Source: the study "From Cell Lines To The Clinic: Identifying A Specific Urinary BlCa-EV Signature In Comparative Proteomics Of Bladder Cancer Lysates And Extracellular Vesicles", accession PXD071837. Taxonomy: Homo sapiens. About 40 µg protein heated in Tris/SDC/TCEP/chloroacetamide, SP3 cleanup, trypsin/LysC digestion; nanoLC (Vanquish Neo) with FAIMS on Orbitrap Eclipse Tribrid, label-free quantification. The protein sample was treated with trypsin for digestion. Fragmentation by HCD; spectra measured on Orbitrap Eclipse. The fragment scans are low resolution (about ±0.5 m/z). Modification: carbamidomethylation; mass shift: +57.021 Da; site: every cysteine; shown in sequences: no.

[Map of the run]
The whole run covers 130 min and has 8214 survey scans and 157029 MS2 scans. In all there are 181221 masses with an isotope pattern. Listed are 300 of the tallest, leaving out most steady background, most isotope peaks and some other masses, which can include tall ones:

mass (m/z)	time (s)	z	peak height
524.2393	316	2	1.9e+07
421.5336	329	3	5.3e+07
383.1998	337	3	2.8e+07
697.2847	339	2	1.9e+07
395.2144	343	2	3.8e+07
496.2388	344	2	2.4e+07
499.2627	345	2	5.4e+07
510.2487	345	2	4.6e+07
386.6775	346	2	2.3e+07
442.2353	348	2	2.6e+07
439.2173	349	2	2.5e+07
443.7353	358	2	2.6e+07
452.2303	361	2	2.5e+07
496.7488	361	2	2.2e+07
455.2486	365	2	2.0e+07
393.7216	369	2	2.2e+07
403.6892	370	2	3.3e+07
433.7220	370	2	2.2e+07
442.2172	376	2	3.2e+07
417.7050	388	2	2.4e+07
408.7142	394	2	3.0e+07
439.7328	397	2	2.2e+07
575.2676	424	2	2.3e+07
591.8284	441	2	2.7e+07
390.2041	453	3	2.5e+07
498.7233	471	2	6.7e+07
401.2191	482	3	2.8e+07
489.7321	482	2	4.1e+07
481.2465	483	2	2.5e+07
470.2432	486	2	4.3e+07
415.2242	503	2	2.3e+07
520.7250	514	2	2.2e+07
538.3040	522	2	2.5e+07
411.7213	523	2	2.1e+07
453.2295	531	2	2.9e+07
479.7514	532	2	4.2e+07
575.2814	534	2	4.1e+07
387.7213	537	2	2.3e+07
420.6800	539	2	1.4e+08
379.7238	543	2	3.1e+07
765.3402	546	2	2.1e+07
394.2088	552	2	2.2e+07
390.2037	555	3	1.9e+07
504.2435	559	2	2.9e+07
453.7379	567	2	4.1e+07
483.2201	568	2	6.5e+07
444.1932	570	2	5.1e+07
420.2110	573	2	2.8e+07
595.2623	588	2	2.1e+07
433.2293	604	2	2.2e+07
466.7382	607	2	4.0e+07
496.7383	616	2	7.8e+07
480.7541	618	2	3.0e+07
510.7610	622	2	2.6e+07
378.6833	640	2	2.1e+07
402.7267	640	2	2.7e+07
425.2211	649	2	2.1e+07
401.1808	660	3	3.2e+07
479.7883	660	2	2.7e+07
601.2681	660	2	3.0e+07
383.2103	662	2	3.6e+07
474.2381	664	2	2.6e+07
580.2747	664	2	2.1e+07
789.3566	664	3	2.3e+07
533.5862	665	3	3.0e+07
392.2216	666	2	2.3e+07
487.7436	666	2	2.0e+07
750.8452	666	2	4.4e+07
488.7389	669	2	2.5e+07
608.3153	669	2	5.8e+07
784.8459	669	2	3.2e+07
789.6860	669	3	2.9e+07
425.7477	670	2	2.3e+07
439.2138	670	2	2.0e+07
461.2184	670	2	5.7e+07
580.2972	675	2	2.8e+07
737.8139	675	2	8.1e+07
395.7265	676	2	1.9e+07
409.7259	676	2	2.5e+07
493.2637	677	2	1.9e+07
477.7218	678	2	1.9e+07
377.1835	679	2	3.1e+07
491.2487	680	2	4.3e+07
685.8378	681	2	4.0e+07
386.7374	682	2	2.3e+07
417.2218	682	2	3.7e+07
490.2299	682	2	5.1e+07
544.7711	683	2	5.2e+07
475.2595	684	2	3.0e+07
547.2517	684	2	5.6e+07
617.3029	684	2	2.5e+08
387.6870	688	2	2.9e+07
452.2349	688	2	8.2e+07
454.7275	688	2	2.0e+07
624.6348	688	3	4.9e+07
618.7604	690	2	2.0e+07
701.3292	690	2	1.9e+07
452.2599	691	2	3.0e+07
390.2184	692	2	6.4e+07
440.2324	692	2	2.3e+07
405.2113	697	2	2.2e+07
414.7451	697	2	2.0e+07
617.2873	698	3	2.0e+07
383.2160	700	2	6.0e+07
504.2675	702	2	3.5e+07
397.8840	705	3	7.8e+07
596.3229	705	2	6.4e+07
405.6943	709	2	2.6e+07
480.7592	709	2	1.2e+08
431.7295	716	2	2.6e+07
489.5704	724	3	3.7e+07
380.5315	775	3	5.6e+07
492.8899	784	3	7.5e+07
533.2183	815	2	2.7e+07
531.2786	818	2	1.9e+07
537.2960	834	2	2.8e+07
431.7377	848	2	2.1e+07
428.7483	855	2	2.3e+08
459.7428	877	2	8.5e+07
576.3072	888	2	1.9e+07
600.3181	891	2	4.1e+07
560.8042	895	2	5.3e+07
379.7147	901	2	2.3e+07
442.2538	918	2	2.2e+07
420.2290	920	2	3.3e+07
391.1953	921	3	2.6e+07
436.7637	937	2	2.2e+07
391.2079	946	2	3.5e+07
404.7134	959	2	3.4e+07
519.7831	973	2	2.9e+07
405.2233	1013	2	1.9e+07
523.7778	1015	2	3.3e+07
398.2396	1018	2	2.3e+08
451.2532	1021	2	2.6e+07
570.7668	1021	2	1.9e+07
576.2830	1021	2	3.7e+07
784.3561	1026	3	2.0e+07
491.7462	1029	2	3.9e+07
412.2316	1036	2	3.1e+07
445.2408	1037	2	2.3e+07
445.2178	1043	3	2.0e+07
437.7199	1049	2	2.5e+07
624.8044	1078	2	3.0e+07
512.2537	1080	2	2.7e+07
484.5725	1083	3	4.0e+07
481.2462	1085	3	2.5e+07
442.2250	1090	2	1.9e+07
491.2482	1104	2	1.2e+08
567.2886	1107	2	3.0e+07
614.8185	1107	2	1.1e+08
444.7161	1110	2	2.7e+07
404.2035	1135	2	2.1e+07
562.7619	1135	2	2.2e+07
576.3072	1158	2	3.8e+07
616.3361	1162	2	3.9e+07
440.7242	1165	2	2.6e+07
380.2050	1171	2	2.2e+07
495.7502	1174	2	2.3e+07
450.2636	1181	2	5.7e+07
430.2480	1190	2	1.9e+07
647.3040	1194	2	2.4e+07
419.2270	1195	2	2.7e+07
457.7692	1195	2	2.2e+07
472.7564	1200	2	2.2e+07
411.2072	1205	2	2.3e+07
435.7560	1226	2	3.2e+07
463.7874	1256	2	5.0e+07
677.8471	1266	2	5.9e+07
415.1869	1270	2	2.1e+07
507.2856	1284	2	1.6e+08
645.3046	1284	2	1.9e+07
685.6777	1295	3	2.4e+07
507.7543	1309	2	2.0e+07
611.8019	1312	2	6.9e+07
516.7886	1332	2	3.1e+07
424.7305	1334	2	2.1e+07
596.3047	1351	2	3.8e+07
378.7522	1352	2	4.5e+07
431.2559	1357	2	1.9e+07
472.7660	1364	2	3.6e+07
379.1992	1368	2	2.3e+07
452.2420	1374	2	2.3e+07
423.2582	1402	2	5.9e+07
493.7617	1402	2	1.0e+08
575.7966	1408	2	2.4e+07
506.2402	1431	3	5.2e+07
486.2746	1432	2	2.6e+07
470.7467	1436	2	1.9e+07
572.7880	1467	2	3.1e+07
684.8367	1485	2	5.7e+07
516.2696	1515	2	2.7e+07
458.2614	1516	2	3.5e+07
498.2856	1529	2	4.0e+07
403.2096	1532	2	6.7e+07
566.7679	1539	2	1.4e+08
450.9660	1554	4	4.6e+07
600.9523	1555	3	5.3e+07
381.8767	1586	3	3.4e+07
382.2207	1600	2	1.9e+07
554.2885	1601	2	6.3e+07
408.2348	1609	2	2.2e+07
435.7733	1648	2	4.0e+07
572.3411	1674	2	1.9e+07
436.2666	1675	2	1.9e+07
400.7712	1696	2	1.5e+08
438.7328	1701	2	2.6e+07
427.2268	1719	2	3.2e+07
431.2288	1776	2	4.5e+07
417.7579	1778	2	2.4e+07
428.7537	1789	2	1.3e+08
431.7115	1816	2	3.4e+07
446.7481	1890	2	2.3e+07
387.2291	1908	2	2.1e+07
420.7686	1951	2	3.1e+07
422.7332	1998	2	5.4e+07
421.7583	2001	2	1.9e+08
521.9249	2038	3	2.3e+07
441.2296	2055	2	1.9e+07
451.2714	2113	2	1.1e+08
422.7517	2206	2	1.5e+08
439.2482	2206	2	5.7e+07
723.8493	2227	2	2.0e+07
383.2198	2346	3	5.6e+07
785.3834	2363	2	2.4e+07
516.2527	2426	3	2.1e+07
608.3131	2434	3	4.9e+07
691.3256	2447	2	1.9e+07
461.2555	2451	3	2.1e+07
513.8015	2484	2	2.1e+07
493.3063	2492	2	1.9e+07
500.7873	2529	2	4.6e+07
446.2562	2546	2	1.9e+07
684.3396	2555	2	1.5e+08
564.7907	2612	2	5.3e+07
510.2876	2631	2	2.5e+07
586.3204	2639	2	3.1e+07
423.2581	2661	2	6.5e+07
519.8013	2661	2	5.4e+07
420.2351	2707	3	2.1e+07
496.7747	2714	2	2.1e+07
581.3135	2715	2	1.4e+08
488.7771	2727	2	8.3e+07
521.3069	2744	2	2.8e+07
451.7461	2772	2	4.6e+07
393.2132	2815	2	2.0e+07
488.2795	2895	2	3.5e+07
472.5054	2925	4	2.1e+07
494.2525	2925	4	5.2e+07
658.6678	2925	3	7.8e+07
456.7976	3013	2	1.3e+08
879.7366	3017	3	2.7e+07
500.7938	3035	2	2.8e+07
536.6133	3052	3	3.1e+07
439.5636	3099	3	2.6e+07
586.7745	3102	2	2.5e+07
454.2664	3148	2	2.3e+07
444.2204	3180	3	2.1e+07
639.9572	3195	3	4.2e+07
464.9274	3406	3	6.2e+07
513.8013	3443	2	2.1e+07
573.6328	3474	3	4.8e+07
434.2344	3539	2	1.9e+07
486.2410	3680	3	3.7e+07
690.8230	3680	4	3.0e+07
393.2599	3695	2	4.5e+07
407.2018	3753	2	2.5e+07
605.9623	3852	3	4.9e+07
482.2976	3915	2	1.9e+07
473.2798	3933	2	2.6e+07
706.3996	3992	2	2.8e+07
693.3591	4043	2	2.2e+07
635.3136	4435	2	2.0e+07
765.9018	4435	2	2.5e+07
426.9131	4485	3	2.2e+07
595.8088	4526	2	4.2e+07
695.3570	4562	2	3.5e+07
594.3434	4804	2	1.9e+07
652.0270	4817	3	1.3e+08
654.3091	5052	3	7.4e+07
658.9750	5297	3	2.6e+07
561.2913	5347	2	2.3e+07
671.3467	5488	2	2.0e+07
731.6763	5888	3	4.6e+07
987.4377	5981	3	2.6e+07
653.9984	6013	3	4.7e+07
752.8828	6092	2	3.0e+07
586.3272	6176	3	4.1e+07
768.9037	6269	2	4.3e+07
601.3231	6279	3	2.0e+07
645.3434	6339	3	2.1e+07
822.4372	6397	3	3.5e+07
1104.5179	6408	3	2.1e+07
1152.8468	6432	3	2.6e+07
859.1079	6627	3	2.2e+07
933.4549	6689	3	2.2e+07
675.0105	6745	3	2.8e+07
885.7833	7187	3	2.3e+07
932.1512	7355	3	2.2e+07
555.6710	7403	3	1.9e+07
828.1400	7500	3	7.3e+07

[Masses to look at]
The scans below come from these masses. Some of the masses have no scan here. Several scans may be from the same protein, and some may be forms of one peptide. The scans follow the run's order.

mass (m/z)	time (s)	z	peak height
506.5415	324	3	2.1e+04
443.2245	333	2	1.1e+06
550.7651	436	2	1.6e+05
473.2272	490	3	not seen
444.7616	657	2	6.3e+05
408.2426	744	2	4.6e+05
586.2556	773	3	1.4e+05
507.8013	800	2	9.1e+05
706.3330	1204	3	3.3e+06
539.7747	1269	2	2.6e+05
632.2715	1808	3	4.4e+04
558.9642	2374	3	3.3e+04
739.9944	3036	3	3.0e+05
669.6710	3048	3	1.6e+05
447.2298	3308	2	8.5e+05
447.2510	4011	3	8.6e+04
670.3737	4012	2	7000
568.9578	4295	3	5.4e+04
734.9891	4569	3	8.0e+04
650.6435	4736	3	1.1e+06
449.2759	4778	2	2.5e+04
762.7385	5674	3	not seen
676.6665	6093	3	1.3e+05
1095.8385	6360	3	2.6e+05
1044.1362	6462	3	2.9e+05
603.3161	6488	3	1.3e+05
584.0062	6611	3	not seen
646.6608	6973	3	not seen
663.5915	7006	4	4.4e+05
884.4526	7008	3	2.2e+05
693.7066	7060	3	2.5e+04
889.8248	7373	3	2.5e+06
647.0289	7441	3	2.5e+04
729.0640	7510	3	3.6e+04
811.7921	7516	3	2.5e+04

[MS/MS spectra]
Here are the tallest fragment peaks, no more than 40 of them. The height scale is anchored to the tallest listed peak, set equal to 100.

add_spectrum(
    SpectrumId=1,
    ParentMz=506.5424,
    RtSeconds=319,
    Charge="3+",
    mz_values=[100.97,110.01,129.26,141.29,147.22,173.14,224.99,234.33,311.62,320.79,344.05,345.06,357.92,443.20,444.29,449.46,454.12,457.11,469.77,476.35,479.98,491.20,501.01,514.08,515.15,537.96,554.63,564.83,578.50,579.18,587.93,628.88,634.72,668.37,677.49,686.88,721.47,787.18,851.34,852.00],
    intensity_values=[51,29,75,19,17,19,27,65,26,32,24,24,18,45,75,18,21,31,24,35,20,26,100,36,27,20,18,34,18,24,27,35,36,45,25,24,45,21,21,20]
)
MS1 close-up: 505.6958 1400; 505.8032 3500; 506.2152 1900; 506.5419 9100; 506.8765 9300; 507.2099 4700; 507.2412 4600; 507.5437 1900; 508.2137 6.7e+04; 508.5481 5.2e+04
Assignments: [(110.01, "Imm-H"), (129.26, "a1 or y1-H2O"), (147.22, "y1"), (234.33, "y2"), (444.29, "b4"), (457.11, "b8^2"), (491.20, "y4"), (501.01, "prec-H2O^3"), (514.08, "b9^2"), (537.96, "y9^2"), (579.18, "b10^2"), (668.37, "b6"), (677.49, "b12-H2O^2"), (721.47, "y6")]
ID: RN[Deamidated]GDSHEDDEQSK
Estimated confidence: good, 85%
Close rivals: another sequence or form, speculative, 15%
Protein: Dedicator of cytokinesis protein 9 (DOCK9, Q9BZ29)

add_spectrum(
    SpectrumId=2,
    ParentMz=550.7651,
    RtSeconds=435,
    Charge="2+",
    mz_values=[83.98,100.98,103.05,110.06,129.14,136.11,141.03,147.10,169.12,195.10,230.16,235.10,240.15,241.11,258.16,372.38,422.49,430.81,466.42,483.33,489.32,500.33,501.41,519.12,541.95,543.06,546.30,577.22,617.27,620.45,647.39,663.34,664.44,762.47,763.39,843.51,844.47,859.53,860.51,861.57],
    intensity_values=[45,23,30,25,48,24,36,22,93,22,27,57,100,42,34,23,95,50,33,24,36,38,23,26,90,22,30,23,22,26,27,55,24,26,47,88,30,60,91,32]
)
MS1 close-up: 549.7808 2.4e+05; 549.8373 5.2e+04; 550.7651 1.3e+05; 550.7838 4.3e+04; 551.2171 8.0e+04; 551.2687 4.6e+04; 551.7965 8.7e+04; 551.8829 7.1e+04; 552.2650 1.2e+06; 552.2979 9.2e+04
Assignments: [(100.98, "a1"), (129.14, "y1-H2O"), (147.10, "y1"), (230.16, "a2"), (240.15, "b2-H2O"), (258.16, "b2"), (422.49, "y8^2"), (489.32, "y5"), (541.95, "prec-H2O^2"), (617.27, "y6"), (843.51, "y8"), (844.47, "y8 M+1")]
ID: QEPEQGEVGK
Estimated confidence: good, 90%
Protein: Solute carrier family 38 member 10 (SLC38A10, Q9HBR0)

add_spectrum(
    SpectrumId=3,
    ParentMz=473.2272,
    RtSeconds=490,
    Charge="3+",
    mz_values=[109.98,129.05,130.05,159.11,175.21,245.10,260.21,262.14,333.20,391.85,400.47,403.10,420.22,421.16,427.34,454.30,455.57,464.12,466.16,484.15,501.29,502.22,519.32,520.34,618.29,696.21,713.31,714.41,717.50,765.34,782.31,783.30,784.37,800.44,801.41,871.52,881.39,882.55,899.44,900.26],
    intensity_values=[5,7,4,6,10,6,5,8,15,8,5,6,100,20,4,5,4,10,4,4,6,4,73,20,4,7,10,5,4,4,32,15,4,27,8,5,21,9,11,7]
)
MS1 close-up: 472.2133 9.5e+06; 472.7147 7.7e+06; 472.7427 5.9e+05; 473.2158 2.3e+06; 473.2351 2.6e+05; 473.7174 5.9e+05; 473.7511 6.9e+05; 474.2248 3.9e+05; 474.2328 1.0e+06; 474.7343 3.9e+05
Assignments: [(109.98, "Imm-H"), (175.21, "y1"), (245.10, "y2-NH3"), (260.21, "y5^2"), (262.14, "y2"), (333.20, "y3"), (391.85, "b8-H2O^2"), (420.22, "y4"), (421.16, "y4 M+1"), (501.29, "y5-H2O"), (519.32, "y5"), (520.34, "y5 M+1"), (618.29, "y6"), (713.31, "b7"), (714.41, "b7 M+1"), (782.31, "b8-H2O"), (783.30, "b8-H2O M+1"), (800.44, "b8"), (801.41, "b8 M+1"), (881.39, "b9-H2O"), (882.55, "b9-H2O M+1"), (899.44, "b9"), (900.26, "b9 M+1")]
ID: NTTHGSDSVVSASR
Estimated confidence: firm, 99%
Protein: Nucleoside diphosphate kinase 6 (NME6, O75414)

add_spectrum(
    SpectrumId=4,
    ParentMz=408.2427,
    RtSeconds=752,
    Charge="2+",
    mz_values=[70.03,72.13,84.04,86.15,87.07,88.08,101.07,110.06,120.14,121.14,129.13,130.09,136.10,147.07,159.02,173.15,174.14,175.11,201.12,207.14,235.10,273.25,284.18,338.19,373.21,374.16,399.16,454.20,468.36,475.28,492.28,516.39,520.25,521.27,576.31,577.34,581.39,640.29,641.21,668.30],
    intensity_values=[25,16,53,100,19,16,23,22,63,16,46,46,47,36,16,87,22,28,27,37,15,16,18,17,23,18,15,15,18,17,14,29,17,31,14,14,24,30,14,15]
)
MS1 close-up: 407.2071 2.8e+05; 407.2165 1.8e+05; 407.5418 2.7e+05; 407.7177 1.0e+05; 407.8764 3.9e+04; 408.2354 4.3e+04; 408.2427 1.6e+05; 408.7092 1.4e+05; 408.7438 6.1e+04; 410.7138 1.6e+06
Assignments: [(86.15, "Imm-L/I"), (110.06, "Imm-H"), (129.13, "y1-H2O"), (136.10, "Imm-Y"), (147.07, "y1"), (207.14, "a2"), (235.10, "b2"), (284.18, "y2"), (338.19, "y3-NH3"), (399.16, "prec-H2O^2"), (468.36, "y4"), (581.39, "y5")]
ID: AYILAHK
Estimated confidence: firm, 98%
Protein: Nucleoside diphosphate kinase 6 (NME6, O75414)

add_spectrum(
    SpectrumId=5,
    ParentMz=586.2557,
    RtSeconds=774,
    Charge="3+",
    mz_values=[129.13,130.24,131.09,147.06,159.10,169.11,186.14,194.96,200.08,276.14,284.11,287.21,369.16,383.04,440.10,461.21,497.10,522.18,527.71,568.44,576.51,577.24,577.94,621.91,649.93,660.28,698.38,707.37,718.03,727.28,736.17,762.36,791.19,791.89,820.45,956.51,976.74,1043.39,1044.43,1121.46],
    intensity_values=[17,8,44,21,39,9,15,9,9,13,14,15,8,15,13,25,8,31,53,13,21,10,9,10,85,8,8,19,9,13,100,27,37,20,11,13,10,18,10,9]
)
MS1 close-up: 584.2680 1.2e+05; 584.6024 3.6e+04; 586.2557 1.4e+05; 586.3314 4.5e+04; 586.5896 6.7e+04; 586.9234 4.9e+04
Assignments: [(129.13, "y1-H2O"), (131.09, "a2"), (147.06, "y1"), (276.14, "y2"), (287.21, "b3"), (461.21, "y5"), (522.18, "y10^2"), (576.51, "y6"), (649.93, "y13^2"), (698.38, "y14-H2O^2"), (707.37, "y14^2"), (736.17, "y15^2"), (762.36, "y7"), (956.51, "y9"), (1043.39, "y10"), (1044.43, "y10 M+1")]
ID: SAQGDGPTSGHWDGGAEK
Estimated confidence: firm, 99%
Protein: TBC1 domain family member 20 (TBC1D20, Q96BZ9)

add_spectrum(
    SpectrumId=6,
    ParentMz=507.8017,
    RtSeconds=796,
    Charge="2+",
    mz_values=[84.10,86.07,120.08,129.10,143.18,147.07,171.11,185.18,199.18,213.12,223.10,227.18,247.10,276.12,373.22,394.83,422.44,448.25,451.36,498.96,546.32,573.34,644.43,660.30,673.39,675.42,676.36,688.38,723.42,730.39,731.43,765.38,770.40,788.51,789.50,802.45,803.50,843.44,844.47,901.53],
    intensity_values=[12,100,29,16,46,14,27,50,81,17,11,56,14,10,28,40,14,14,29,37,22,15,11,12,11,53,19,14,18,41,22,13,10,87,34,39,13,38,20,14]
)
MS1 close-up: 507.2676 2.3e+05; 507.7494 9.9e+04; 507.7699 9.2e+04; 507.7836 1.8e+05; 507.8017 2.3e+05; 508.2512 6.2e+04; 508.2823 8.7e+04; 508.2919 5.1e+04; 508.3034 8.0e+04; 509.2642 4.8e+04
Assignments: [(129.10, "y1-H2O"), (147.07, "y1"), (199.18, "a2"), (227.18, "b2"), (394.83, "y6^2"), (451.36, "b4-H2O or y7^2"), (498.96, "prec-H2O^2"), (546.32, "y4"), (675.42, "y5"), (676.36, "y5 M+1"), (770.40, "y6-H2O"), (788.51, "y6"), (789.50, "y6 M+1"), (901.53, "y7")]
ID: ILIEENRK
Estimated confidence: good, 90%
Protein: Multifunctional procollagen lysine hydroxylase and glycosyltransferase LH3 (PLOD3, O60568)

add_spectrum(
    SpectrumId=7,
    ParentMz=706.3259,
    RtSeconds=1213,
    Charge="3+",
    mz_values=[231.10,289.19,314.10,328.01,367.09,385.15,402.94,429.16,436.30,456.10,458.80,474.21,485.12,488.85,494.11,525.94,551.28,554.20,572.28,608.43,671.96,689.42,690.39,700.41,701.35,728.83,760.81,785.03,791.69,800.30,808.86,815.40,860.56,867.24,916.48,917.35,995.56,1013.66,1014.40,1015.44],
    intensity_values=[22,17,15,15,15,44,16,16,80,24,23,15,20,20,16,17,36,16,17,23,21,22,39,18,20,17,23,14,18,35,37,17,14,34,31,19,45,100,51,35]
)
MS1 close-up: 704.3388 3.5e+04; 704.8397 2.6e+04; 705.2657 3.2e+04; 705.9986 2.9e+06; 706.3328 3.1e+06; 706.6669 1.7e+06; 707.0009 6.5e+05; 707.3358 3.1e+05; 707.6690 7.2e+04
Assignments: [(231.10, "a2"), (328.01, "b3-H2O"), (385.15, "b4-H2O"), (458.80, "y8^2"), (474.21, "a5"), (488.85, "b10^2"), (671.96, "y12^2"), (700.41, "y6"), (815.40, "y7"), (916.48, "y8"), (917.35, "y8 M+1"), (1013.66, "y9")]
ID: EESGVSVSNSQPTN[Deamidated]ESHSIK
Estimated confidence: fair, 80%
Close rivals: another sequence or form, speculative, 20%
Protein: Equilibrative nucleoside transporter 1 (SLC29A1, Q99808), if the peptide is right

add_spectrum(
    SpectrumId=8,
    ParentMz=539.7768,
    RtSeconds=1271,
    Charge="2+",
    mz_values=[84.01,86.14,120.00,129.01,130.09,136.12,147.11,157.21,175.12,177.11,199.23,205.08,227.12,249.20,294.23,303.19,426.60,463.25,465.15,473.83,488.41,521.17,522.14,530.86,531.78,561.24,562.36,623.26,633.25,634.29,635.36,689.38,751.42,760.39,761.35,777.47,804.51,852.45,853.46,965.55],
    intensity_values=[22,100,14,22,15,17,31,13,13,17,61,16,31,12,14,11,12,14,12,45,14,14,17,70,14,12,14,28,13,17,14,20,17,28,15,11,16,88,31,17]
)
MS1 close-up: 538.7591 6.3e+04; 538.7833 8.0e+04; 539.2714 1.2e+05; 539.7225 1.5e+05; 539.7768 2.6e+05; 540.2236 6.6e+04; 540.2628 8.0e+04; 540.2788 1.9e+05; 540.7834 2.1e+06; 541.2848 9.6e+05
Assignments: [(129.01, "y1-H2O"), (147.11, "y1"), (199.23, "a2"), (227.12, "b2"), (530.86, "prec-H2O^2"), (623.26, "y5"), (751.42, "y6"), (852.45, "y7"), (853.46, "y7 M+1"), (965.55, "y8")]
ID: LLTQMESEK
Estimated confidence: firm, 99%
Protein: Centromere protein F (CENPF, P49454)

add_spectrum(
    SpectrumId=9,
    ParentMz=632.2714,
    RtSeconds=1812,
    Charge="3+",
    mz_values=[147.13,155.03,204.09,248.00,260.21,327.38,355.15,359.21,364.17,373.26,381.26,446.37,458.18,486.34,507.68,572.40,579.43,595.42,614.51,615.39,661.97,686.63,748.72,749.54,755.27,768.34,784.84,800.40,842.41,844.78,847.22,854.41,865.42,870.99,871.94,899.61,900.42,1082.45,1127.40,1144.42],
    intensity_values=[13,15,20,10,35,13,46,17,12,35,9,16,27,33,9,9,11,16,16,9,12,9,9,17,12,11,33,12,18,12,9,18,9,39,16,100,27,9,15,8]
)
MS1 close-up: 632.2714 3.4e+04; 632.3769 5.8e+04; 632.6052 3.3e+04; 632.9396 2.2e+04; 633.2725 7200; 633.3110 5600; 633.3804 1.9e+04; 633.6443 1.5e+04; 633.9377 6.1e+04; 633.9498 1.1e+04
Assignments: [(147.13, "y1"), (155.03, "b2"), (204.09, "y2"), (364.17, "y3"), (595.42, "y5"), (686.63, "b13^2"), (749.54, "y12^2"), (755.27, "y6"), (768.34, "b8"), (784.84, "y13^2"), (842.41, "y14^2"), (865.42, "b9"), (870.99, "y15^2"), (899.61, "y16^2"), (1127.40, "y9")]
ID: PGGDAVDRPFQCACCGK
Estimated confidence: firm, 99%
Protein: DNA-binding protein REPIN1 (REPIN1, Q9BWE0)

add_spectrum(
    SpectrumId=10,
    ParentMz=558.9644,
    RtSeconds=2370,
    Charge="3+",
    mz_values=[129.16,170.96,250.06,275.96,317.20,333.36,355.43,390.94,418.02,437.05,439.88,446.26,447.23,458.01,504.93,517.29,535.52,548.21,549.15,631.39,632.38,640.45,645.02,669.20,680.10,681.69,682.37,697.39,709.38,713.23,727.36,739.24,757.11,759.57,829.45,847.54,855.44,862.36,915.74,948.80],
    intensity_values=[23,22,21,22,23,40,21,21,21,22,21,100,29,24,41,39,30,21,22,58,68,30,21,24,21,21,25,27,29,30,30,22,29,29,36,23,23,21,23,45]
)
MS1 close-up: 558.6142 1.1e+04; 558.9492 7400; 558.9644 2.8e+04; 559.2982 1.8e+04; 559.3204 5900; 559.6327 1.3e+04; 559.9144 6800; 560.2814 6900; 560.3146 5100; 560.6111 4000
Assignments: [(333.36, "y3"), (446.26, "y4"), (447.23, "y4 M+1"), (517.29, "y5"), (631.39, "y6"), (640.45, "b5"), (709.38, "b6-H2O"), (727.36, "b6"), (847.54, "y8"), (915.74, "b8")]
ID: LREQLSTSENALTGR
Estimated confidence: firm, 99%
Protein: Aryl hydrocarbon receptor nuclear translocator (ARNT, P27540)

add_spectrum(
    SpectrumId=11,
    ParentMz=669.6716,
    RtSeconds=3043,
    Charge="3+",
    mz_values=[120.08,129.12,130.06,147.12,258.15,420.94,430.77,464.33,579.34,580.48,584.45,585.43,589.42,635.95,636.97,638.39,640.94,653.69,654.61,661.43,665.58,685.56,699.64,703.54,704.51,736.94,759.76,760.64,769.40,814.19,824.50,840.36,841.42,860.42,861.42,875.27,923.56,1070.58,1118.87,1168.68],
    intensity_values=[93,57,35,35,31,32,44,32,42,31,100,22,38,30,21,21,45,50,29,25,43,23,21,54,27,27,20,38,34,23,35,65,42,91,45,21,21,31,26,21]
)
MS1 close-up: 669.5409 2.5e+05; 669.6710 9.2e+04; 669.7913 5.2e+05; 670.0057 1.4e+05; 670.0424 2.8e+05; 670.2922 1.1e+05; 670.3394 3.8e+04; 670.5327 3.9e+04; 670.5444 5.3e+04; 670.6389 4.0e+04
Assignments: [(129.12, "y1-H2O"), (147.12, "y1"), (420.94, "b9^2"), (430.77, "y7^2"), (584.45, "y10^2"), (638.39, "b7"), (685.56, "y12^2"), (769.40, "b8"), (840.36, "b9"), (841.42, "b9 M+1"), (860.42, "y7"), (861.42, "y7 M+1"), (1070.58, "y9")]
ID: APGVQGQMAPPLPDSEREK
Estimated confidence: good, 90%
Protein: Solute carrier family 38 member 10 (SLC38A10, Q9HBR0)

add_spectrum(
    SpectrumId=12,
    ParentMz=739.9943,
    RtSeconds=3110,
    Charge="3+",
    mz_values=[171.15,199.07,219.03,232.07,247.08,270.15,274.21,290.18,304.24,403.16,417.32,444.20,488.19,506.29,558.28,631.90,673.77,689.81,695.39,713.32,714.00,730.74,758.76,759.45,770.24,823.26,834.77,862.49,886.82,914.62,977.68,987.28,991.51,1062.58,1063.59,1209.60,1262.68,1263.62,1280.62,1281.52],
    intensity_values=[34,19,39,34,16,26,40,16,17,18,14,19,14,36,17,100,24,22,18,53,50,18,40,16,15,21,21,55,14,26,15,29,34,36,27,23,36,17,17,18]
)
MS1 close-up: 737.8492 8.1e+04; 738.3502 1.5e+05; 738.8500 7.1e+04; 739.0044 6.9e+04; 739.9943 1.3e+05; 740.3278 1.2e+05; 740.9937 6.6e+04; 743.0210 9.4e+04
Assignments: [(219.03, "a2"), (232.07, "y2"), (247.08, "b2"), (304.24, "b3"), (444.20, "y4"), (558.28, "y5"), (631.90, "y11^2"), (695.39, "y6"), (713.32, "y12^2"), (770.24, "y13^2"), (823.26, "y7"), (834.77, "y14^2"), (914.62, "y15^2"), (977.68, "y17-H2O^2"), (1262.68, "y11"), (1263.62, "y11 M+1")]
ID: DMGSCEIYPQTIQHNPN[Deamidated]GR
Estimated confidence: firm, 98%
Protein: Coatomer subunit beta' (COPB2, P35606)

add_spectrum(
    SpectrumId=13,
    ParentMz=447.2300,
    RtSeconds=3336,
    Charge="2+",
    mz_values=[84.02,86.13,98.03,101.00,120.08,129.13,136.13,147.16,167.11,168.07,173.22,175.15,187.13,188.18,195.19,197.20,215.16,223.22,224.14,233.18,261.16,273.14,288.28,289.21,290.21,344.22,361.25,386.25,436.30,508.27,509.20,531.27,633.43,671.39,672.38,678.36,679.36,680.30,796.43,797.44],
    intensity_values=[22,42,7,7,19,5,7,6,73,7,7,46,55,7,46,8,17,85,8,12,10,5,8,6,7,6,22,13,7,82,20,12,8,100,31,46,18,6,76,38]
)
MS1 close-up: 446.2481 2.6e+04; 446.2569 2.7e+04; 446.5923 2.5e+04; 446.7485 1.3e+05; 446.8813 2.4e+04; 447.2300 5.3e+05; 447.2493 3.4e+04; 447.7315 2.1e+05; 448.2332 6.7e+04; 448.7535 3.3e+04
Assignments: [(86.13, "Imm-L/I"), (175.15, "y1"), (290.21, "y2"), (386.25, "b4"), (508.27, "y4"), (509.20, "y4 M+1"), (678.36, "y6"), (679.36, "y6 M+1")]
ID: SKGLSMDR
Estimated confidence: firm, 98%
Protein: G-protein coupled receptor-associated sorting protein 2 (GPRASP2, Q96D09)

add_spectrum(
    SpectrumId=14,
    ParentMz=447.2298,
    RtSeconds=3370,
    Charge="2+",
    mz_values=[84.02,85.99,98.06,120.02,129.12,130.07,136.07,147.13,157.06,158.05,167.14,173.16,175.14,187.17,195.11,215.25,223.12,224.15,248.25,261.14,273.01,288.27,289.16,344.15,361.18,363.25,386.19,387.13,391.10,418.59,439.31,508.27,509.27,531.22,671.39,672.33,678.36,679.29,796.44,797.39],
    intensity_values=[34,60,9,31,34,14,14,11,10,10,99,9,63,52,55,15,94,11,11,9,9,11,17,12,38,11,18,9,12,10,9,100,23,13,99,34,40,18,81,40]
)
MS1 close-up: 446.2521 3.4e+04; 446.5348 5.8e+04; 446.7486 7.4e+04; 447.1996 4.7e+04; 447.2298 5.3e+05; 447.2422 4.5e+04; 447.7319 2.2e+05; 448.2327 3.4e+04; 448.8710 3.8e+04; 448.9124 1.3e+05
The same precursor as scan 13. Recurring here: scan 13's b4, y1, y4 and y6.
Assignments: [(85.99, "Imm-L/I"), (157.06, "y1-H2O"), (175.14, "y1"), (273.01, "b3 or y2-NH3"), (386.19, "b4"), (508.27, "y4"), (509.27, "y4 M+1"), (678.36, "y6"), (679.29, "y6 M+1")]
ID: SKGLSMDR
Estimated confidence: good, 95%
Protein: G-protein coupled receptor-associated sorting protein 2 (GPRASP2, Q96D09)

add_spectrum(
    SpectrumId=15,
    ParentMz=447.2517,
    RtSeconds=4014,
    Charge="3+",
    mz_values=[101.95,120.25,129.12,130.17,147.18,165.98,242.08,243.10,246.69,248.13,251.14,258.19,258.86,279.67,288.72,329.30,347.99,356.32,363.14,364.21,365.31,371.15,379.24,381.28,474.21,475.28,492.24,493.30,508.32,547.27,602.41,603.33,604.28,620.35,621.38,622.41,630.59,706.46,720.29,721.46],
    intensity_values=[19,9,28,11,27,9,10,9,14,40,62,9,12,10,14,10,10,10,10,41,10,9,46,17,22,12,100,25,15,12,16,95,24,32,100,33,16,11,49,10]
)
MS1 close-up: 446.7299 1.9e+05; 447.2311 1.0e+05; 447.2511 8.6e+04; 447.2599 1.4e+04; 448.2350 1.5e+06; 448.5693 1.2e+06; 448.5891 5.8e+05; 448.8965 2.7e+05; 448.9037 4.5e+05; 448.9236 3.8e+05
Assignments: [(129.12, "y1-H2O"), (147.18, "y1"), (246.69, "b4^2 or y4^2"), (248.13, "y2"), (251.14, "b2"), (364.21, "b3"), (365.31, "b3 M+1"), (379.24, "y3"), (474.21, "y4-H2O or b4-H2O"), (492.24, "y4 or b4"), (547.27, "b9^2"), (603.33, "b5-H2O or y5-NH3"), (620.35, "y5"), (621.38, "b5"), (622.41, "b5 M+1"), (720.29, "b6"), (721.46, "b6 M+1")]
ID: LHLQEVQLMTK
Estimated confidence: firm, 99%
Protein: Centromere protein F (CENPF, P49454)

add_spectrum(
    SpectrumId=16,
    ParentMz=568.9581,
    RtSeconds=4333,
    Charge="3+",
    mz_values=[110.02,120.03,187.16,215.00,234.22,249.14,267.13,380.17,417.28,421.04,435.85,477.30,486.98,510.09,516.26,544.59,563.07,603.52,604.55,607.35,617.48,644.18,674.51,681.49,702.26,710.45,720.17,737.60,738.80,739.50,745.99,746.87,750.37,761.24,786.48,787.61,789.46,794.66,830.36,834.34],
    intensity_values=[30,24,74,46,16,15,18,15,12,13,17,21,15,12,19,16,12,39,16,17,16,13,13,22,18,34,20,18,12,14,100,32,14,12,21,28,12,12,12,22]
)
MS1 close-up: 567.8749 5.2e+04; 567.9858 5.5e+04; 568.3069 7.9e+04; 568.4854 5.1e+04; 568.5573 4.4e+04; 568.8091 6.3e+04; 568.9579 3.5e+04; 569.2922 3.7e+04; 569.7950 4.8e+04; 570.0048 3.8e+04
Assignments: [(187.16, "a2"), (215.00, "b2"), (417.28, "y3"), (516.26, "y4"), (563.07, "prec-H2O^3"), (603.52, "y5"), (604.55, "y5 M+1"), (681.49, "y11^2"), (745.99, "y12^2"), (830.36, "y7")]
ID: TLEMDRENLSVEIR
Estimated confidence: firm, 99%
Protein: Centromere protein F (CENPF, P49454)

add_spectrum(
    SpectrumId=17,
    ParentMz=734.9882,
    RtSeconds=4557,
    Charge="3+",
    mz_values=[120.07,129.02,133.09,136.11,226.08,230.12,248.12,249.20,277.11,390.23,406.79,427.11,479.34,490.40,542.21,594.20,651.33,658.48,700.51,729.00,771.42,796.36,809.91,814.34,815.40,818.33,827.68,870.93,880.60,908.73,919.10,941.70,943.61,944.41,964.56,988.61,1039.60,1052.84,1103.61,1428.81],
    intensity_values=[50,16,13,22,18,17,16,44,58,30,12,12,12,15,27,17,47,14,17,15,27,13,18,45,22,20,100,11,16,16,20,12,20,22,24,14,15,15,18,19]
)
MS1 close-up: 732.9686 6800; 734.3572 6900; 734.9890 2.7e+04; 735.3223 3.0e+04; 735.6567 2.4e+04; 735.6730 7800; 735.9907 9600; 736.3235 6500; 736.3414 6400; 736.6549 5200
Assignments: [(120.07, "Imm-F"), (129.02, "y1-H2O"), (136.11, "Imm-Y"), (230.12, "y2-H2O"), (248.12, "y2"), (249.20, "a2"), (277.11, "b2"), (390.23, "b3"), (479.34, "y4"), (542.21, "b9-H2O^2 or b9-NH3^2"), (594.20, "y5"), (651.33, "y6"), (729.00, "prec-H2O^3"), (796.36, "y7-H2O or b13-H2O^2"), (814.34, "y7"), (815.40, "y7 M+1"), (827.68, "y14^2"), (943.61, "y8"), (1103.61, "y9"), (1428.81, "y12")]
ID: FELCPKPDLCEYGDACTK
Estimated confidence: firm, 99%
Protein: 3'-5' exoribonuclease HELZ2 (HELZ2, Q9BYK8)

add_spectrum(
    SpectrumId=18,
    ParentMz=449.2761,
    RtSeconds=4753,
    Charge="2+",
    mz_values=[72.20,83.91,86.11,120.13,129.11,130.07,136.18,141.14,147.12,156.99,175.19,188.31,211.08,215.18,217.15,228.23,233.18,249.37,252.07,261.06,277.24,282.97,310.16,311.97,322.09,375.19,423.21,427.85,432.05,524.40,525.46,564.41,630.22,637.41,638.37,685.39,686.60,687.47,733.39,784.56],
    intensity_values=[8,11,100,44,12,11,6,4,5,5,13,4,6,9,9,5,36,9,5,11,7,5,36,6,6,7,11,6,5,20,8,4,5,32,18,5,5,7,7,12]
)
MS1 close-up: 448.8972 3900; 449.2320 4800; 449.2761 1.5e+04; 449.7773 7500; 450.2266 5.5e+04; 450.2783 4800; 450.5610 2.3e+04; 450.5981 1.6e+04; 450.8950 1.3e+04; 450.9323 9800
Assignments: [(120.13, "Imm-F"), (129.11, "y1-H2O"), (136.18, "Imm-Y"), (147.12, "y1"), (233.18, "a2"), (261.06, "b2"), (310.16, "y2"), (423.21, "y3"), (524.40, "y4"), (525.46, "y4 M+1"), (637.41, "y5"), (733.39, "b6-H2O"), (784.56, "y6")]
ID: LFITIYK
Estimated confidence: firm, 99%
Protein: Zinc finger FYVE domain-containing protein 16 (ZFYVE16, Q7Z3T8)

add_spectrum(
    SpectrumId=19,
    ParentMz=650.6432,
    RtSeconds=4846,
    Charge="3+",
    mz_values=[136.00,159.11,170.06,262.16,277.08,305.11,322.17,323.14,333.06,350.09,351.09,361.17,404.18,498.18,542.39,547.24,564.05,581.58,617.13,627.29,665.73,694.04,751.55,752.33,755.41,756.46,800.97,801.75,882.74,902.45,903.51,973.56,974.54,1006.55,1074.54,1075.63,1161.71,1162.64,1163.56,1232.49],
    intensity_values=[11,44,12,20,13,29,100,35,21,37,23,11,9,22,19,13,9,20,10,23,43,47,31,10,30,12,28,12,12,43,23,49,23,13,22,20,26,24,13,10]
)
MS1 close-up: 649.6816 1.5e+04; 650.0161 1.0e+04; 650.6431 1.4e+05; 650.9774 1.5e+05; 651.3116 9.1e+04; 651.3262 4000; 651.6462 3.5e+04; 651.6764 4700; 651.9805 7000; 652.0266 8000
Assignments: [(136.00, "Imm-Y"), (159.11, "Imm-W"), (262.16, "y2"), (322.17, "a2"), (350.09, "b2"), (361.17, "y3"), (498.18, "y4"), (547.24, "b4-NH3"), (581.58, "y10^2"), (617.13, "y11^2"), (627.29, "y5"), (665.73, "y12^2"), (694.04, "y13^2"), (751.55, "y14^2"), (755.41, "y6"), (756.46, "y6 M+1"), (800.97, "y15^2"), (882.74, "y16^2"), (902.45, "y7"), (903.51, "y7 M+1"), (973.56, "y8"), (974.54, "y8 M+1"), (1074.54, "y9"), (1161.71, "y10"), (1162.64, "y10 M+1"), (1232.49, "y11")]
ID: WYVDGPASTAFQEHVSR
Estimated confidence: firm, 99%
Protein: Lanosterol synthase (LSS, P48449)

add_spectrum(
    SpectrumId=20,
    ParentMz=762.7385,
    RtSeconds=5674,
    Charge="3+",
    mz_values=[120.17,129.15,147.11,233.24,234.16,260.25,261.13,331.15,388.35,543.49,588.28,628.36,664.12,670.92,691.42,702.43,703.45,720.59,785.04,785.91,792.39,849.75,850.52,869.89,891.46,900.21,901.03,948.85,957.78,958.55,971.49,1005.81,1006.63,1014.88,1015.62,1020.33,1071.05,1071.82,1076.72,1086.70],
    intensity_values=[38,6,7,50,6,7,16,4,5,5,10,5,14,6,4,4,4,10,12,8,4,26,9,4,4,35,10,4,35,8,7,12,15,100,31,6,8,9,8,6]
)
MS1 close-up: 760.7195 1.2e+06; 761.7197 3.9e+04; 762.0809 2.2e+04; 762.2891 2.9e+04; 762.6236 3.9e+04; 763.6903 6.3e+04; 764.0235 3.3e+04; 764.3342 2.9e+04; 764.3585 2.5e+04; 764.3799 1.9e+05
Assignments: no ion series assigned
ID: unidentified

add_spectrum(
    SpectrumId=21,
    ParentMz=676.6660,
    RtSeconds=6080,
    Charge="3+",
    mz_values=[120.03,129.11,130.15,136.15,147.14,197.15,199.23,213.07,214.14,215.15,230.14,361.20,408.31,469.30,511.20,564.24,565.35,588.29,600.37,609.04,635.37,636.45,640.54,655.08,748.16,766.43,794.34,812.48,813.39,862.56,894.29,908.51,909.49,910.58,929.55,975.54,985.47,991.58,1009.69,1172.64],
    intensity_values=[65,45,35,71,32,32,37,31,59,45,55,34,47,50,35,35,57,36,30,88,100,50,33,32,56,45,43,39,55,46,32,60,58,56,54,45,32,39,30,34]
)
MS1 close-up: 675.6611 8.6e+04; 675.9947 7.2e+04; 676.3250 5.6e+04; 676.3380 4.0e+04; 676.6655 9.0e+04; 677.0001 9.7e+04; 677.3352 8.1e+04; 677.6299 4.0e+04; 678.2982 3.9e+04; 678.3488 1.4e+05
Assignments: [(120.03, "Imm-F"), (147.14, "y1"), (214.14, "a2"), (408.31, "y3"), (564.24, "y5"), (609.04, "y11^2"), (635.37, "y6"), (636.45, "y6 M+1"), (812.48, "b7"), (862.56, "y8"), (894.29, "y16^2"), (991.58, "y9")]
ID: QLPN[Deamidated]GDWPQENIAGVFNK
Estimated confidence: fair, 80%
Close rivals: Q[Deamidated]LPNGDWPQENIAGVFNK, speculative, 10%
Too few site-determining ions to place the modification firmly.
Protein: Lanosterol synthase (LSS, P48449)

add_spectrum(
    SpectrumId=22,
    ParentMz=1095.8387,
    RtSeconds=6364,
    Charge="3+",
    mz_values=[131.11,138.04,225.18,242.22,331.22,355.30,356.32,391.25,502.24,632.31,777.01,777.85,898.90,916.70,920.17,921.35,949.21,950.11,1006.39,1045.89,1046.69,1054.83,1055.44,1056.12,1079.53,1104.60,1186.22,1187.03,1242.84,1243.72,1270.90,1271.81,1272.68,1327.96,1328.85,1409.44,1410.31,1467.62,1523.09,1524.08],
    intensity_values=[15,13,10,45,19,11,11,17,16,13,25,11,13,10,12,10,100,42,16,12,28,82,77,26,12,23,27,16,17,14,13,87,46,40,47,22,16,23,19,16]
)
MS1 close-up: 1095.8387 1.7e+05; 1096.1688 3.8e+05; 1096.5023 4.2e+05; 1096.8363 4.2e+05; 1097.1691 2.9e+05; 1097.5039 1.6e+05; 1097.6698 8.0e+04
Assignments: [(225.18, "b2-NH3"), (242.22, "b2"), (331.22, "y2"), (355.30, "b3"), (632.31, "b5"), (777.01, "y13^2"), (920.17, "y15^2"), (949.21, "y16^2"), (1006.39, "y17^2"), (1045.89, "y18-NH3^2 or y18-H2O^2"), (1054.83, "y18^2"), (1079.53, "b9"), (1242.84, "y21^2"), (1270.90, "y22^2"), (1327.96, "y23^2"), (1409.44, "y24^2"), (1523.09, "y26^2")]
ID: LQLNYLGNYVPNGWTPEGGCGFCNQDRR
Estimated confidence: firm, 99%
Protein: Multifunctional procollagen lysine hydroxylase and glycosyltransferase LH3 (PLOD3, O60568)

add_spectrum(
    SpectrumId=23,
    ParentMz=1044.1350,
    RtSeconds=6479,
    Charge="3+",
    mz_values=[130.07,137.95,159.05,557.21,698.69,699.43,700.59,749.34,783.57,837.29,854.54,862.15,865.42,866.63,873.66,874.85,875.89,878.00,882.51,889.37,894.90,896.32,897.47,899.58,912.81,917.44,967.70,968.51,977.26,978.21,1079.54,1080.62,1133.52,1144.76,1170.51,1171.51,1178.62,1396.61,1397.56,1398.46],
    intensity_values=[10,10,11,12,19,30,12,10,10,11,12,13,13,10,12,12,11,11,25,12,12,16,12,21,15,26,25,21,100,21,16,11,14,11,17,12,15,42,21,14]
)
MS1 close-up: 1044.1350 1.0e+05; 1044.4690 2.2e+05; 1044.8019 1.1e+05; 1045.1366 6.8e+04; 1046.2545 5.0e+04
Assignments: [(159.05, "Imm-W"), (557.21, "y9^2"), (698.69, "y12^2"), (749.34, "y13^2"), (896.32, "y7"), (899.58, "b8-NH3"), (977.26, "y17^2"), (1079.54, "b9"), (1080.62, "b9 M+1"), (1170.51, "y10"), (1171.51, "y10 M+1"), (1178.62, "b10"), (1396.61, "y12"), (1397.56, "y12 M+1")]
ID: LQLNYLGNYVPN[Deamidated]GWTPEGGCGFCNQDR
Estimated confidence: good, 85%
Close rivals: another sequence or form, speculative, 15%
Protein: Multifunctional procollagen lysine hydroxylase and glycosyltransferase LH3 (PLOD3, O60568)

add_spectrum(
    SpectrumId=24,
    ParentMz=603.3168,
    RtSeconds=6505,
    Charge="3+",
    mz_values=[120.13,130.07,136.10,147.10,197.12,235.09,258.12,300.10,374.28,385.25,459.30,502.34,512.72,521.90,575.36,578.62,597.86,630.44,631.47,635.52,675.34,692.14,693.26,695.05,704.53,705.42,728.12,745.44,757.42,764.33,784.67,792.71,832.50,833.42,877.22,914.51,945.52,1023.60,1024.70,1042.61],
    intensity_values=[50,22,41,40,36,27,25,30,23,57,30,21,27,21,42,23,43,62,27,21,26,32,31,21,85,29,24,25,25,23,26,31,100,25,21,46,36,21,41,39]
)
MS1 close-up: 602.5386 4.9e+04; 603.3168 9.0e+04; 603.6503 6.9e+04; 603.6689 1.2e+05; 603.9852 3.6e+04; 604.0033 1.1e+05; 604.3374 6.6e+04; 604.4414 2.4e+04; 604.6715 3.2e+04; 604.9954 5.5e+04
Assignments: [(130.07, "y1-NH3"), (136.10, "Imm-Y"), (147.10, "y1"), (235.09, "b2"), (258.12, "y2-NH3"), (374.28, "y3"), (459.30, "b4-H2O"), (675.34, "b6-H2O"), (745.44, "y6"), (764.33, "a7"), (832.50, "y7"), (833.42, "y7 M+1"), (945.52, "y8")]
ID: AYLESEVAISEELVQK
Estimated confidence: good, 90%
Protein: Reticulon-4 (RTN4, Q9NQC3)

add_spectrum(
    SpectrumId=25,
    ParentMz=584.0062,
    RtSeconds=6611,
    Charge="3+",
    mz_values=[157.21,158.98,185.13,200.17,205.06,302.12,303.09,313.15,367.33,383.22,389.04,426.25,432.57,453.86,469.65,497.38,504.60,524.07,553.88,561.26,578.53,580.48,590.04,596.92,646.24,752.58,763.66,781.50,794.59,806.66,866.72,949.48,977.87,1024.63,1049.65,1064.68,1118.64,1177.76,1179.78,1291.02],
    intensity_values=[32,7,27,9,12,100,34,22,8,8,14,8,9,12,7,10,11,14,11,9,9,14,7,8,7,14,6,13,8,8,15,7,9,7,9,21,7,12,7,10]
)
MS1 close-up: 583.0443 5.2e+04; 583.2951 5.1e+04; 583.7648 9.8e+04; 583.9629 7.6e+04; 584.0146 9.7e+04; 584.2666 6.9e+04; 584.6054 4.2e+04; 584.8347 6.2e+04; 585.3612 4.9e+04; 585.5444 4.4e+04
Assignments: [(157.21, "a2"), (158.98, "Imm-W"), (185.13, "b2"), (205.06, "y1"), (302.12, "y2"), (313.15, "b3"), (389.04, "y3"), (426.25, "b4"), (497.38, "b5"), (524.07, "b10-H2O^2"), (580.48, "b11-H2O^2"), (646.24, "b12^2"), (763.66, "b7-H2O"), (781.50, "b7"), (1064.68, "b10"), (1177.76, "b11"), (1291.02, "b12")]
ID: ALQLAQRPVSLLASPW
Estimated confidence: firm, 99%
Protein: Lysosomal acid glucosylceramidase (GBA1, P04062)

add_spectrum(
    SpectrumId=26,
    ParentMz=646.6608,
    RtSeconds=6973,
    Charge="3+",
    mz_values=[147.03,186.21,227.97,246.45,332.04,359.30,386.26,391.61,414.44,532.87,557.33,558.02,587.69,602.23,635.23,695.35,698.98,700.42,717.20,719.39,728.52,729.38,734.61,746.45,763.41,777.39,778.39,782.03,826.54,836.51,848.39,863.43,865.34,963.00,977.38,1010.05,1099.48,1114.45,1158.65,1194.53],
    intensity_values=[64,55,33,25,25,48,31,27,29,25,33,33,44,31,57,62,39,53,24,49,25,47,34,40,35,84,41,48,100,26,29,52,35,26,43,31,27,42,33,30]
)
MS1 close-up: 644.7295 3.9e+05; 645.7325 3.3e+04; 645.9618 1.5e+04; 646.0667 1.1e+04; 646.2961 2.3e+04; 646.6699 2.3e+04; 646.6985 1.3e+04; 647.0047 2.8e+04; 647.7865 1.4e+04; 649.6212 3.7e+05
Assignments: [(147.03, "y1"), (246.45, "y2"), (359.30, "y3"), (386.26, "b4"), (557.33, "y9^2"), (587.69, "y5"), (695.35, "y11^2"), (734.61, "y6"), (777.39, "y12^2"), (826.54, "y13^2"), (863.43, "y7")]
ID: GDNVYEFHLEFLDLVK
Estimated confidence: firm, 99%
Protein: Very-long-chain (3R)-3-hydroxyacyl-CoA dehydratase 3 (HACD3, Q9P035)

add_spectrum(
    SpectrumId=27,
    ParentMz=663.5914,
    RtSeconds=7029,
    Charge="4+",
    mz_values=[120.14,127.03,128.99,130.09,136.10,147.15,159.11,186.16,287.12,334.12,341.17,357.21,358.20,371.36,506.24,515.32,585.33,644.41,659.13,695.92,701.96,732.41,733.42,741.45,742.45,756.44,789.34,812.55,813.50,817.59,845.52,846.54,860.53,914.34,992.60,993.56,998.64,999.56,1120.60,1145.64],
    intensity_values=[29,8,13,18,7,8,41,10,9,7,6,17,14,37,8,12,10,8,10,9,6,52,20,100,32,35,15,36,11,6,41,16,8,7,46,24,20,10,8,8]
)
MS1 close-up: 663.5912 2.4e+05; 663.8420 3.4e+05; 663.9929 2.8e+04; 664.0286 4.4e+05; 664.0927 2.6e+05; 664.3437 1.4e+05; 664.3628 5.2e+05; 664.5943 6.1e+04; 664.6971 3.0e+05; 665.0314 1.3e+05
Assignments: [(120.14, "Imm-F"), (128.99, "y1-H2O"), (130.09, "y1-NH3"), (136.10, "Imm-Y"), (147.15, "y1"), (287.12, "b3"), (506.24, "y4"), (695.92, "y17-H2O^3"), (701.96, "y17^3"), (732.41, "y6"), (733.42, "y6 M+1"), (756.44, "y18^3"), (789.34, "y19^3 or y13^2"), (845.52, "y14^2"), (860.53, "y7"), (914.34, "y15^2")]
ID: GDNVYEFHLEFLDLVKPEPVYK
Estimated confidence: firm, 99%
Protein: Very-long-chain (3R)-3-hydroxyacyl-CoA dehydratase 3 (HACD3, Q9P035)

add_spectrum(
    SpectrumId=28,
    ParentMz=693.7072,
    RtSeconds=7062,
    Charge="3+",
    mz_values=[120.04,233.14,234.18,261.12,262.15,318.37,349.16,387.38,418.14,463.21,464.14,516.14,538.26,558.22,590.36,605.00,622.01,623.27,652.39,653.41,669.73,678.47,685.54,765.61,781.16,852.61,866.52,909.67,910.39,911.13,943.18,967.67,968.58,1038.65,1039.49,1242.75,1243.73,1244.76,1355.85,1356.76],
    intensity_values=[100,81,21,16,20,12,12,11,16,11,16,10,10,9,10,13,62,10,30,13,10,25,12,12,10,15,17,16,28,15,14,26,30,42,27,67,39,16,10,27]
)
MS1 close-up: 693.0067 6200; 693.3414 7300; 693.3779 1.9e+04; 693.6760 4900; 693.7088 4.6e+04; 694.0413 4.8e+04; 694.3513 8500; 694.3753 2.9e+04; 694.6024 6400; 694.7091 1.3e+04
Assignments: [(120.04, "Imm-F"), (233.14, "a2"), (261.12, "b2"), (387.38, "y3"), (463.21, "b4"), (622.01, "y11^2"), (652.39, "y5"), (653.41, "y5 M+1"), (678.47, "y12^2"), (765.61, "y6"), (852.61, "y16^2"), (866.52, "y7"), (910.39, "y17^2"), (967.67, "y8"), (1038.65, "y9"), (1039.49, "y9 M+1"), (1242.75, "y11"), (1243.73, "y11 M+1"), (1355.85, "y12")]
ID: FLN[Deamidated]SGGFIGFATTIHQIVR
Estimated confidence: good, 95%
Protein: Multifunctional procollagen lysine hydroxylase and glycosyltransferase LH3 (PLOD3, O60568)

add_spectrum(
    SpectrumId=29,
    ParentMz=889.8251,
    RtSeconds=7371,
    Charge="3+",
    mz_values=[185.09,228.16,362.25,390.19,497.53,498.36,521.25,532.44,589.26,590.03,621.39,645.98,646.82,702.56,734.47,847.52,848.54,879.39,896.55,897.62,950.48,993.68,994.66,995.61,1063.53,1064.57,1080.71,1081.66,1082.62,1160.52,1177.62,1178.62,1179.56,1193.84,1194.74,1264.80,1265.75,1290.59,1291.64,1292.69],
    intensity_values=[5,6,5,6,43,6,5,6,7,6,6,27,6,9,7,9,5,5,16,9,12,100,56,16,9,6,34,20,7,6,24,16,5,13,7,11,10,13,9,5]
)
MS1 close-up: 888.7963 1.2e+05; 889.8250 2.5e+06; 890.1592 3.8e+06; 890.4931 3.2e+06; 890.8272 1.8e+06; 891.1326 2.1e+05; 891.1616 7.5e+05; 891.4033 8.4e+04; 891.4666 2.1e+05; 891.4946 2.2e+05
Assignments: [(362.25, "a5"), (390.19, "b5"), (497.53, "y9^2"), (521.25, "b6"), (589.26, "b13^2"), (645.98, "b14^2"), (702.56, "b15^2"), (879.39, "b10"), (896.55, "y8"), (897.62, "y8 M+1"), (950.48, "b11"), (993.68, "y9"), (994.66, "y9 M+1"), (1063.53, "b12"), (1064.57, "b12 M+1"), (1080.71, "y10"), (1081.66, "y10 M+1"), (1160.52, "b13-NH3"), (1177.62, "b13"), (1178.62, "b13 M+1"), (1193.84, "y11"), (1264.80, "y12"), (1265.75, "y12 M+1"), (1290.59, "b14"), (1291.64, "b14 M+1")]
ID: GFGGAMTDAAALNILALSPPAQNLLLK
Estimated confidence: good, 90%
Protein: Lysosomal acid glucosylceramidase (GBA1, P04062)

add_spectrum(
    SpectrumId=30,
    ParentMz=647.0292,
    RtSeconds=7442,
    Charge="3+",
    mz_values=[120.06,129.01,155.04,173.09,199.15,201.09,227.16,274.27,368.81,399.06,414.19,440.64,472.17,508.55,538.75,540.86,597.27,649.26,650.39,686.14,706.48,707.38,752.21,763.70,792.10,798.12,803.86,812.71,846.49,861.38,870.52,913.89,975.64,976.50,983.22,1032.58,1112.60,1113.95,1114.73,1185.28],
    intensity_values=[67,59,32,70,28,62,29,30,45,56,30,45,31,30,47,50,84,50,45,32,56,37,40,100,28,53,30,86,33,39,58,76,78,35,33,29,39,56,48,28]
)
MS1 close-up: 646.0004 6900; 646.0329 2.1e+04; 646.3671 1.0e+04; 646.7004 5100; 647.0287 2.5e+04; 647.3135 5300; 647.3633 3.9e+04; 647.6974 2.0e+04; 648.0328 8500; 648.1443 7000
Assignments: [(120.06, "Imm-F"), (173.09, "a2"), (201.09, "b2"), (650.39, "y6"), (706.48, "y12^2"), (812.71, "y14^2"), (913.89, "y16^2"), (975.64, "y9"), (976.50, "y9 M+1"), (1112.60, "y10")]
ID: LSDPDWIHLVLVGIFSK
Estimated confidence: firm, 99%
Protein: Sorting nexin-19 (SNX19, Q92543)

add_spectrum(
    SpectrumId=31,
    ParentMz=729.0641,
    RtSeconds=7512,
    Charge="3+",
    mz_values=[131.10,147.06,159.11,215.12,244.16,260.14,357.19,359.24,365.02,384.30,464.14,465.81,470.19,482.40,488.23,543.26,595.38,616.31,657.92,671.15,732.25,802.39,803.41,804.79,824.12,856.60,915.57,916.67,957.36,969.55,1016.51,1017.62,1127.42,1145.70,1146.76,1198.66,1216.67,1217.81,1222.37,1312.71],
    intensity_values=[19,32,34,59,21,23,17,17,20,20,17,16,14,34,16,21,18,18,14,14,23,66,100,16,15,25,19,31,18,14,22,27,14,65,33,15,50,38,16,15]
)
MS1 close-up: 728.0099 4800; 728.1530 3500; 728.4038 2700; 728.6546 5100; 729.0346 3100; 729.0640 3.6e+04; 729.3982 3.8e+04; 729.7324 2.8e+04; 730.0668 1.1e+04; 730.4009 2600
Assignments: [(131.10, "y2^2"), (147.06, "y1"), (159.11, "Imm-W"), (215.12, "a2"), (244.16, "y4^2"), (260.14, "y2"), (359.24, "y3"), (470.19, "y4-NH3"), (595.38, "b6-H2O"), (616.31, "y5"), (802.39, "y6"), (915.57, "y7"), (969.55, "b9"), (1016.51, "y8"), (1145.70, "y9"), (1146.76, "y9 M+1"), (1216.67, "y10"), (1217.81, "y10 M+1"), (1312.71, "y11-NH3")]
ID: EIGTVIDQIAETLWEQVLK
Estimated confidence: firm, 99%
Protein: Atlastin-2 (ATL2, Q8NHH9)

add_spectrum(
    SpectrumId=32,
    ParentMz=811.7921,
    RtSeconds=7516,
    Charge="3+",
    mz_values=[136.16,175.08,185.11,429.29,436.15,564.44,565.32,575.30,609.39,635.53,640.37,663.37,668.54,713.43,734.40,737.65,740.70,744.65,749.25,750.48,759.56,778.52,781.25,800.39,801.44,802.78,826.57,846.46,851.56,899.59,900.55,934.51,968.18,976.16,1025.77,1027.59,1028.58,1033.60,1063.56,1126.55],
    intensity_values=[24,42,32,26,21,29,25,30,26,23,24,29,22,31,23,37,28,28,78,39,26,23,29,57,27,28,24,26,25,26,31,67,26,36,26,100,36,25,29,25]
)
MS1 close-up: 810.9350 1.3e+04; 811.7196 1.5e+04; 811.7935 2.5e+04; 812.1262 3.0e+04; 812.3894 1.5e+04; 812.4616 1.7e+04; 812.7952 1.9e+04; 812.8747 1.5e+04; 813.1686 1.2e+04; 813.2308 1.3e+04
Assignments: [(175.08, "y1"), (185.11, "a2"), (713.43, "y5"), (778.52, "b7"), (800.39, "y6"), (801.44, "y6 M+1"), (899.59, "y7"), (1027.59, "y9"), (1028.58, "y9 M+1"), (1063.56, "b10"), (1126.55, "y10")]
ID: VILEPLIGDLPFVGAVSMFFIR
Estimated confidence: good, 90%
Protein: Extended synaptotagmin-1 (ESYT1, Q9BSJ8)

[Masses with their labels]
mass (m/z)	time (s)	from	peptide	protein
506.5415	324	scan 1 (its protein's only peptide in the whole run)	RN[Deamidated]GDSHEDDEQSK	DOCK9 (rests on one peptide)
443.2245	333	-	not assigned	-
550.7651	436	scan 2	QEPEQGEVGK	SLC38A10
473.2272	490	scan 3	NTTHGSDSVVSASR	NME6
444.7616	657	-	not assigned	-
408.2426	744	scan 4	AYILAHK	NME6
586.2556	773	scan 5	SAQGDGPTSGHWDGGAEK	TBC1D20
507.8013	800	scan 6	ILIEENRK	PLOD3
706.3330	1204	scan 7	EESGVSVSNSQPTN[Deamidated]ESHSIK (uncertain)	SLC29A1, if the peptide is right
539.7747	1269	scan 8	LLTQMESEK	CENPF
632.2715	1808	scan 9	PGGDAVDRPFQCACCGK	REPIN1
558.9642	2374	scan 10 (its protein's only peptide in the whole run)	LREQLSTSENALTGR	ARNT (rests on one peptide)
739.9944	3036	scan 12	DMGSCEIYPQTIQHNPN[Deamidated]GR	COPB2
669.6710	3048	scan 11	APGVQGQMAPPLPDSEREK	SLC38A10
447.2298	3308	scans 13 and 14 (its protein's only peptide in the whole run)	SKGLSMDR	GPRASP2 (rests on one peptide)
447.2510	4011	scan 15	LHLQEVQLMTK	CENPF
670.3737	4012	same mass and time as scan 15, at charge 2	LHLQEVQLMTK	CENPF
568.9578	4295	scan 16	TLEMDRENLSVEIR	CENPF
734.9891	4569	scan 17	FELCPKPDLCEYGDACTK	HELZ2
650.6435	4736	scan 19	WYVDGPASTAFQEHVSR	LSS
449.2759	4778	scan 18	LFITIYK	ZFYVE16
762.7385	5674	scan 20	not assigned	-
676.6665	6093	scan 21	QLPN[Deamidated]GDWPQENIAGVFNK (site uncertain)	LSS
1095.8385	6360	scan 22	LQLNYLGNYVPNGWTPEGGCGFCNQDRR	PLOD3
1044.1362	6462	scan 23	LQLNYLGNYVPN[Deamidated]GWTPEGGCGFCNQDR	PLOD3
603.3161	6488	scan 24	AYLESEVAISEELVQK	RTN4
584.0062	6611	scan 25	ALQLAQRPVSLLASPW	GBA1
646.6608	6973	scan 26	GDNVYEFHLEFLDLVK	HACD3
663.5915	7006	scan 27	GDNVYEFHLEFLDLVKPEPVYK	HACD3
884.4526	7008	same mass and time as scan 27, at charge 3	GDNVYEFHLEFLDLVKPEPVYK	HACD3
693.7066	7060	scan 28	FLN[Deamidated]SGGFIGFATTIHQIVR	PLOD3
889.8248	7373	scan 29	GFGGAMTDAAALNILALSPPAQNLLLK	GBA1
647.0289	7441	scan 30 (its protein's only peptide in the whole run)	LSDPDWIHLVLVGIFSK	SNX19 (rests on one peptide)
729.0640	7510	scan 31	EIGTVIDQIAETLWEQVLK	ATL2
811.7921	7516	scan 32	VILEPLIGDLPFVGAVSMFFIR	ESYT1

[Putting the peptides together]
- Scans 2 and 11: 2 peptides of Solute carrier family 38 member 10 (SLC38A10, Q9HBR0). These scans cover residues 531-559 of its 1119 residues.
- Scans 3 and 4: 2 peptides of Nucleoside diphosphate kinase 6 (NME6, O75414). These scans cover residues 83-89 and 126-139 of its 186 residues.
- Scans 6, 22, 23 and 28: 4 peptides of Multifunctional procollagen lysine hydroxylase and glycosyltransferase LH3 (PLOD3, O60568). These scans cover residues 163-181, 260-287 and 405-412 of its 738 residues.
- Scans 8, 15 and 16: 3 peptides of Centromere protein F (CENPF, P49454). These scans cover residues 629-637, 667-680 and 1811-1821 of its 3114 residues.
- Scans 19 and 21: 2 peptides of Lanosterol synthase (LSS, P48449). These scans cover residues 348-364 and 681-698 of its 732 residues.
- Scans 25 and 29: 2 peptides of Lysosomal acid glucosylceramidase (GBA1, P04062). These scans cover residues 119-145 and 203-218 of its 536 residues.
- Scans 26 and 27: 2 peptides of Very-long-chain (3R)-3-hydroxyacyl-CoA dehydratase 3 (HACD3, Q9P035). These scans cover residues 51-72 of its 362 residues.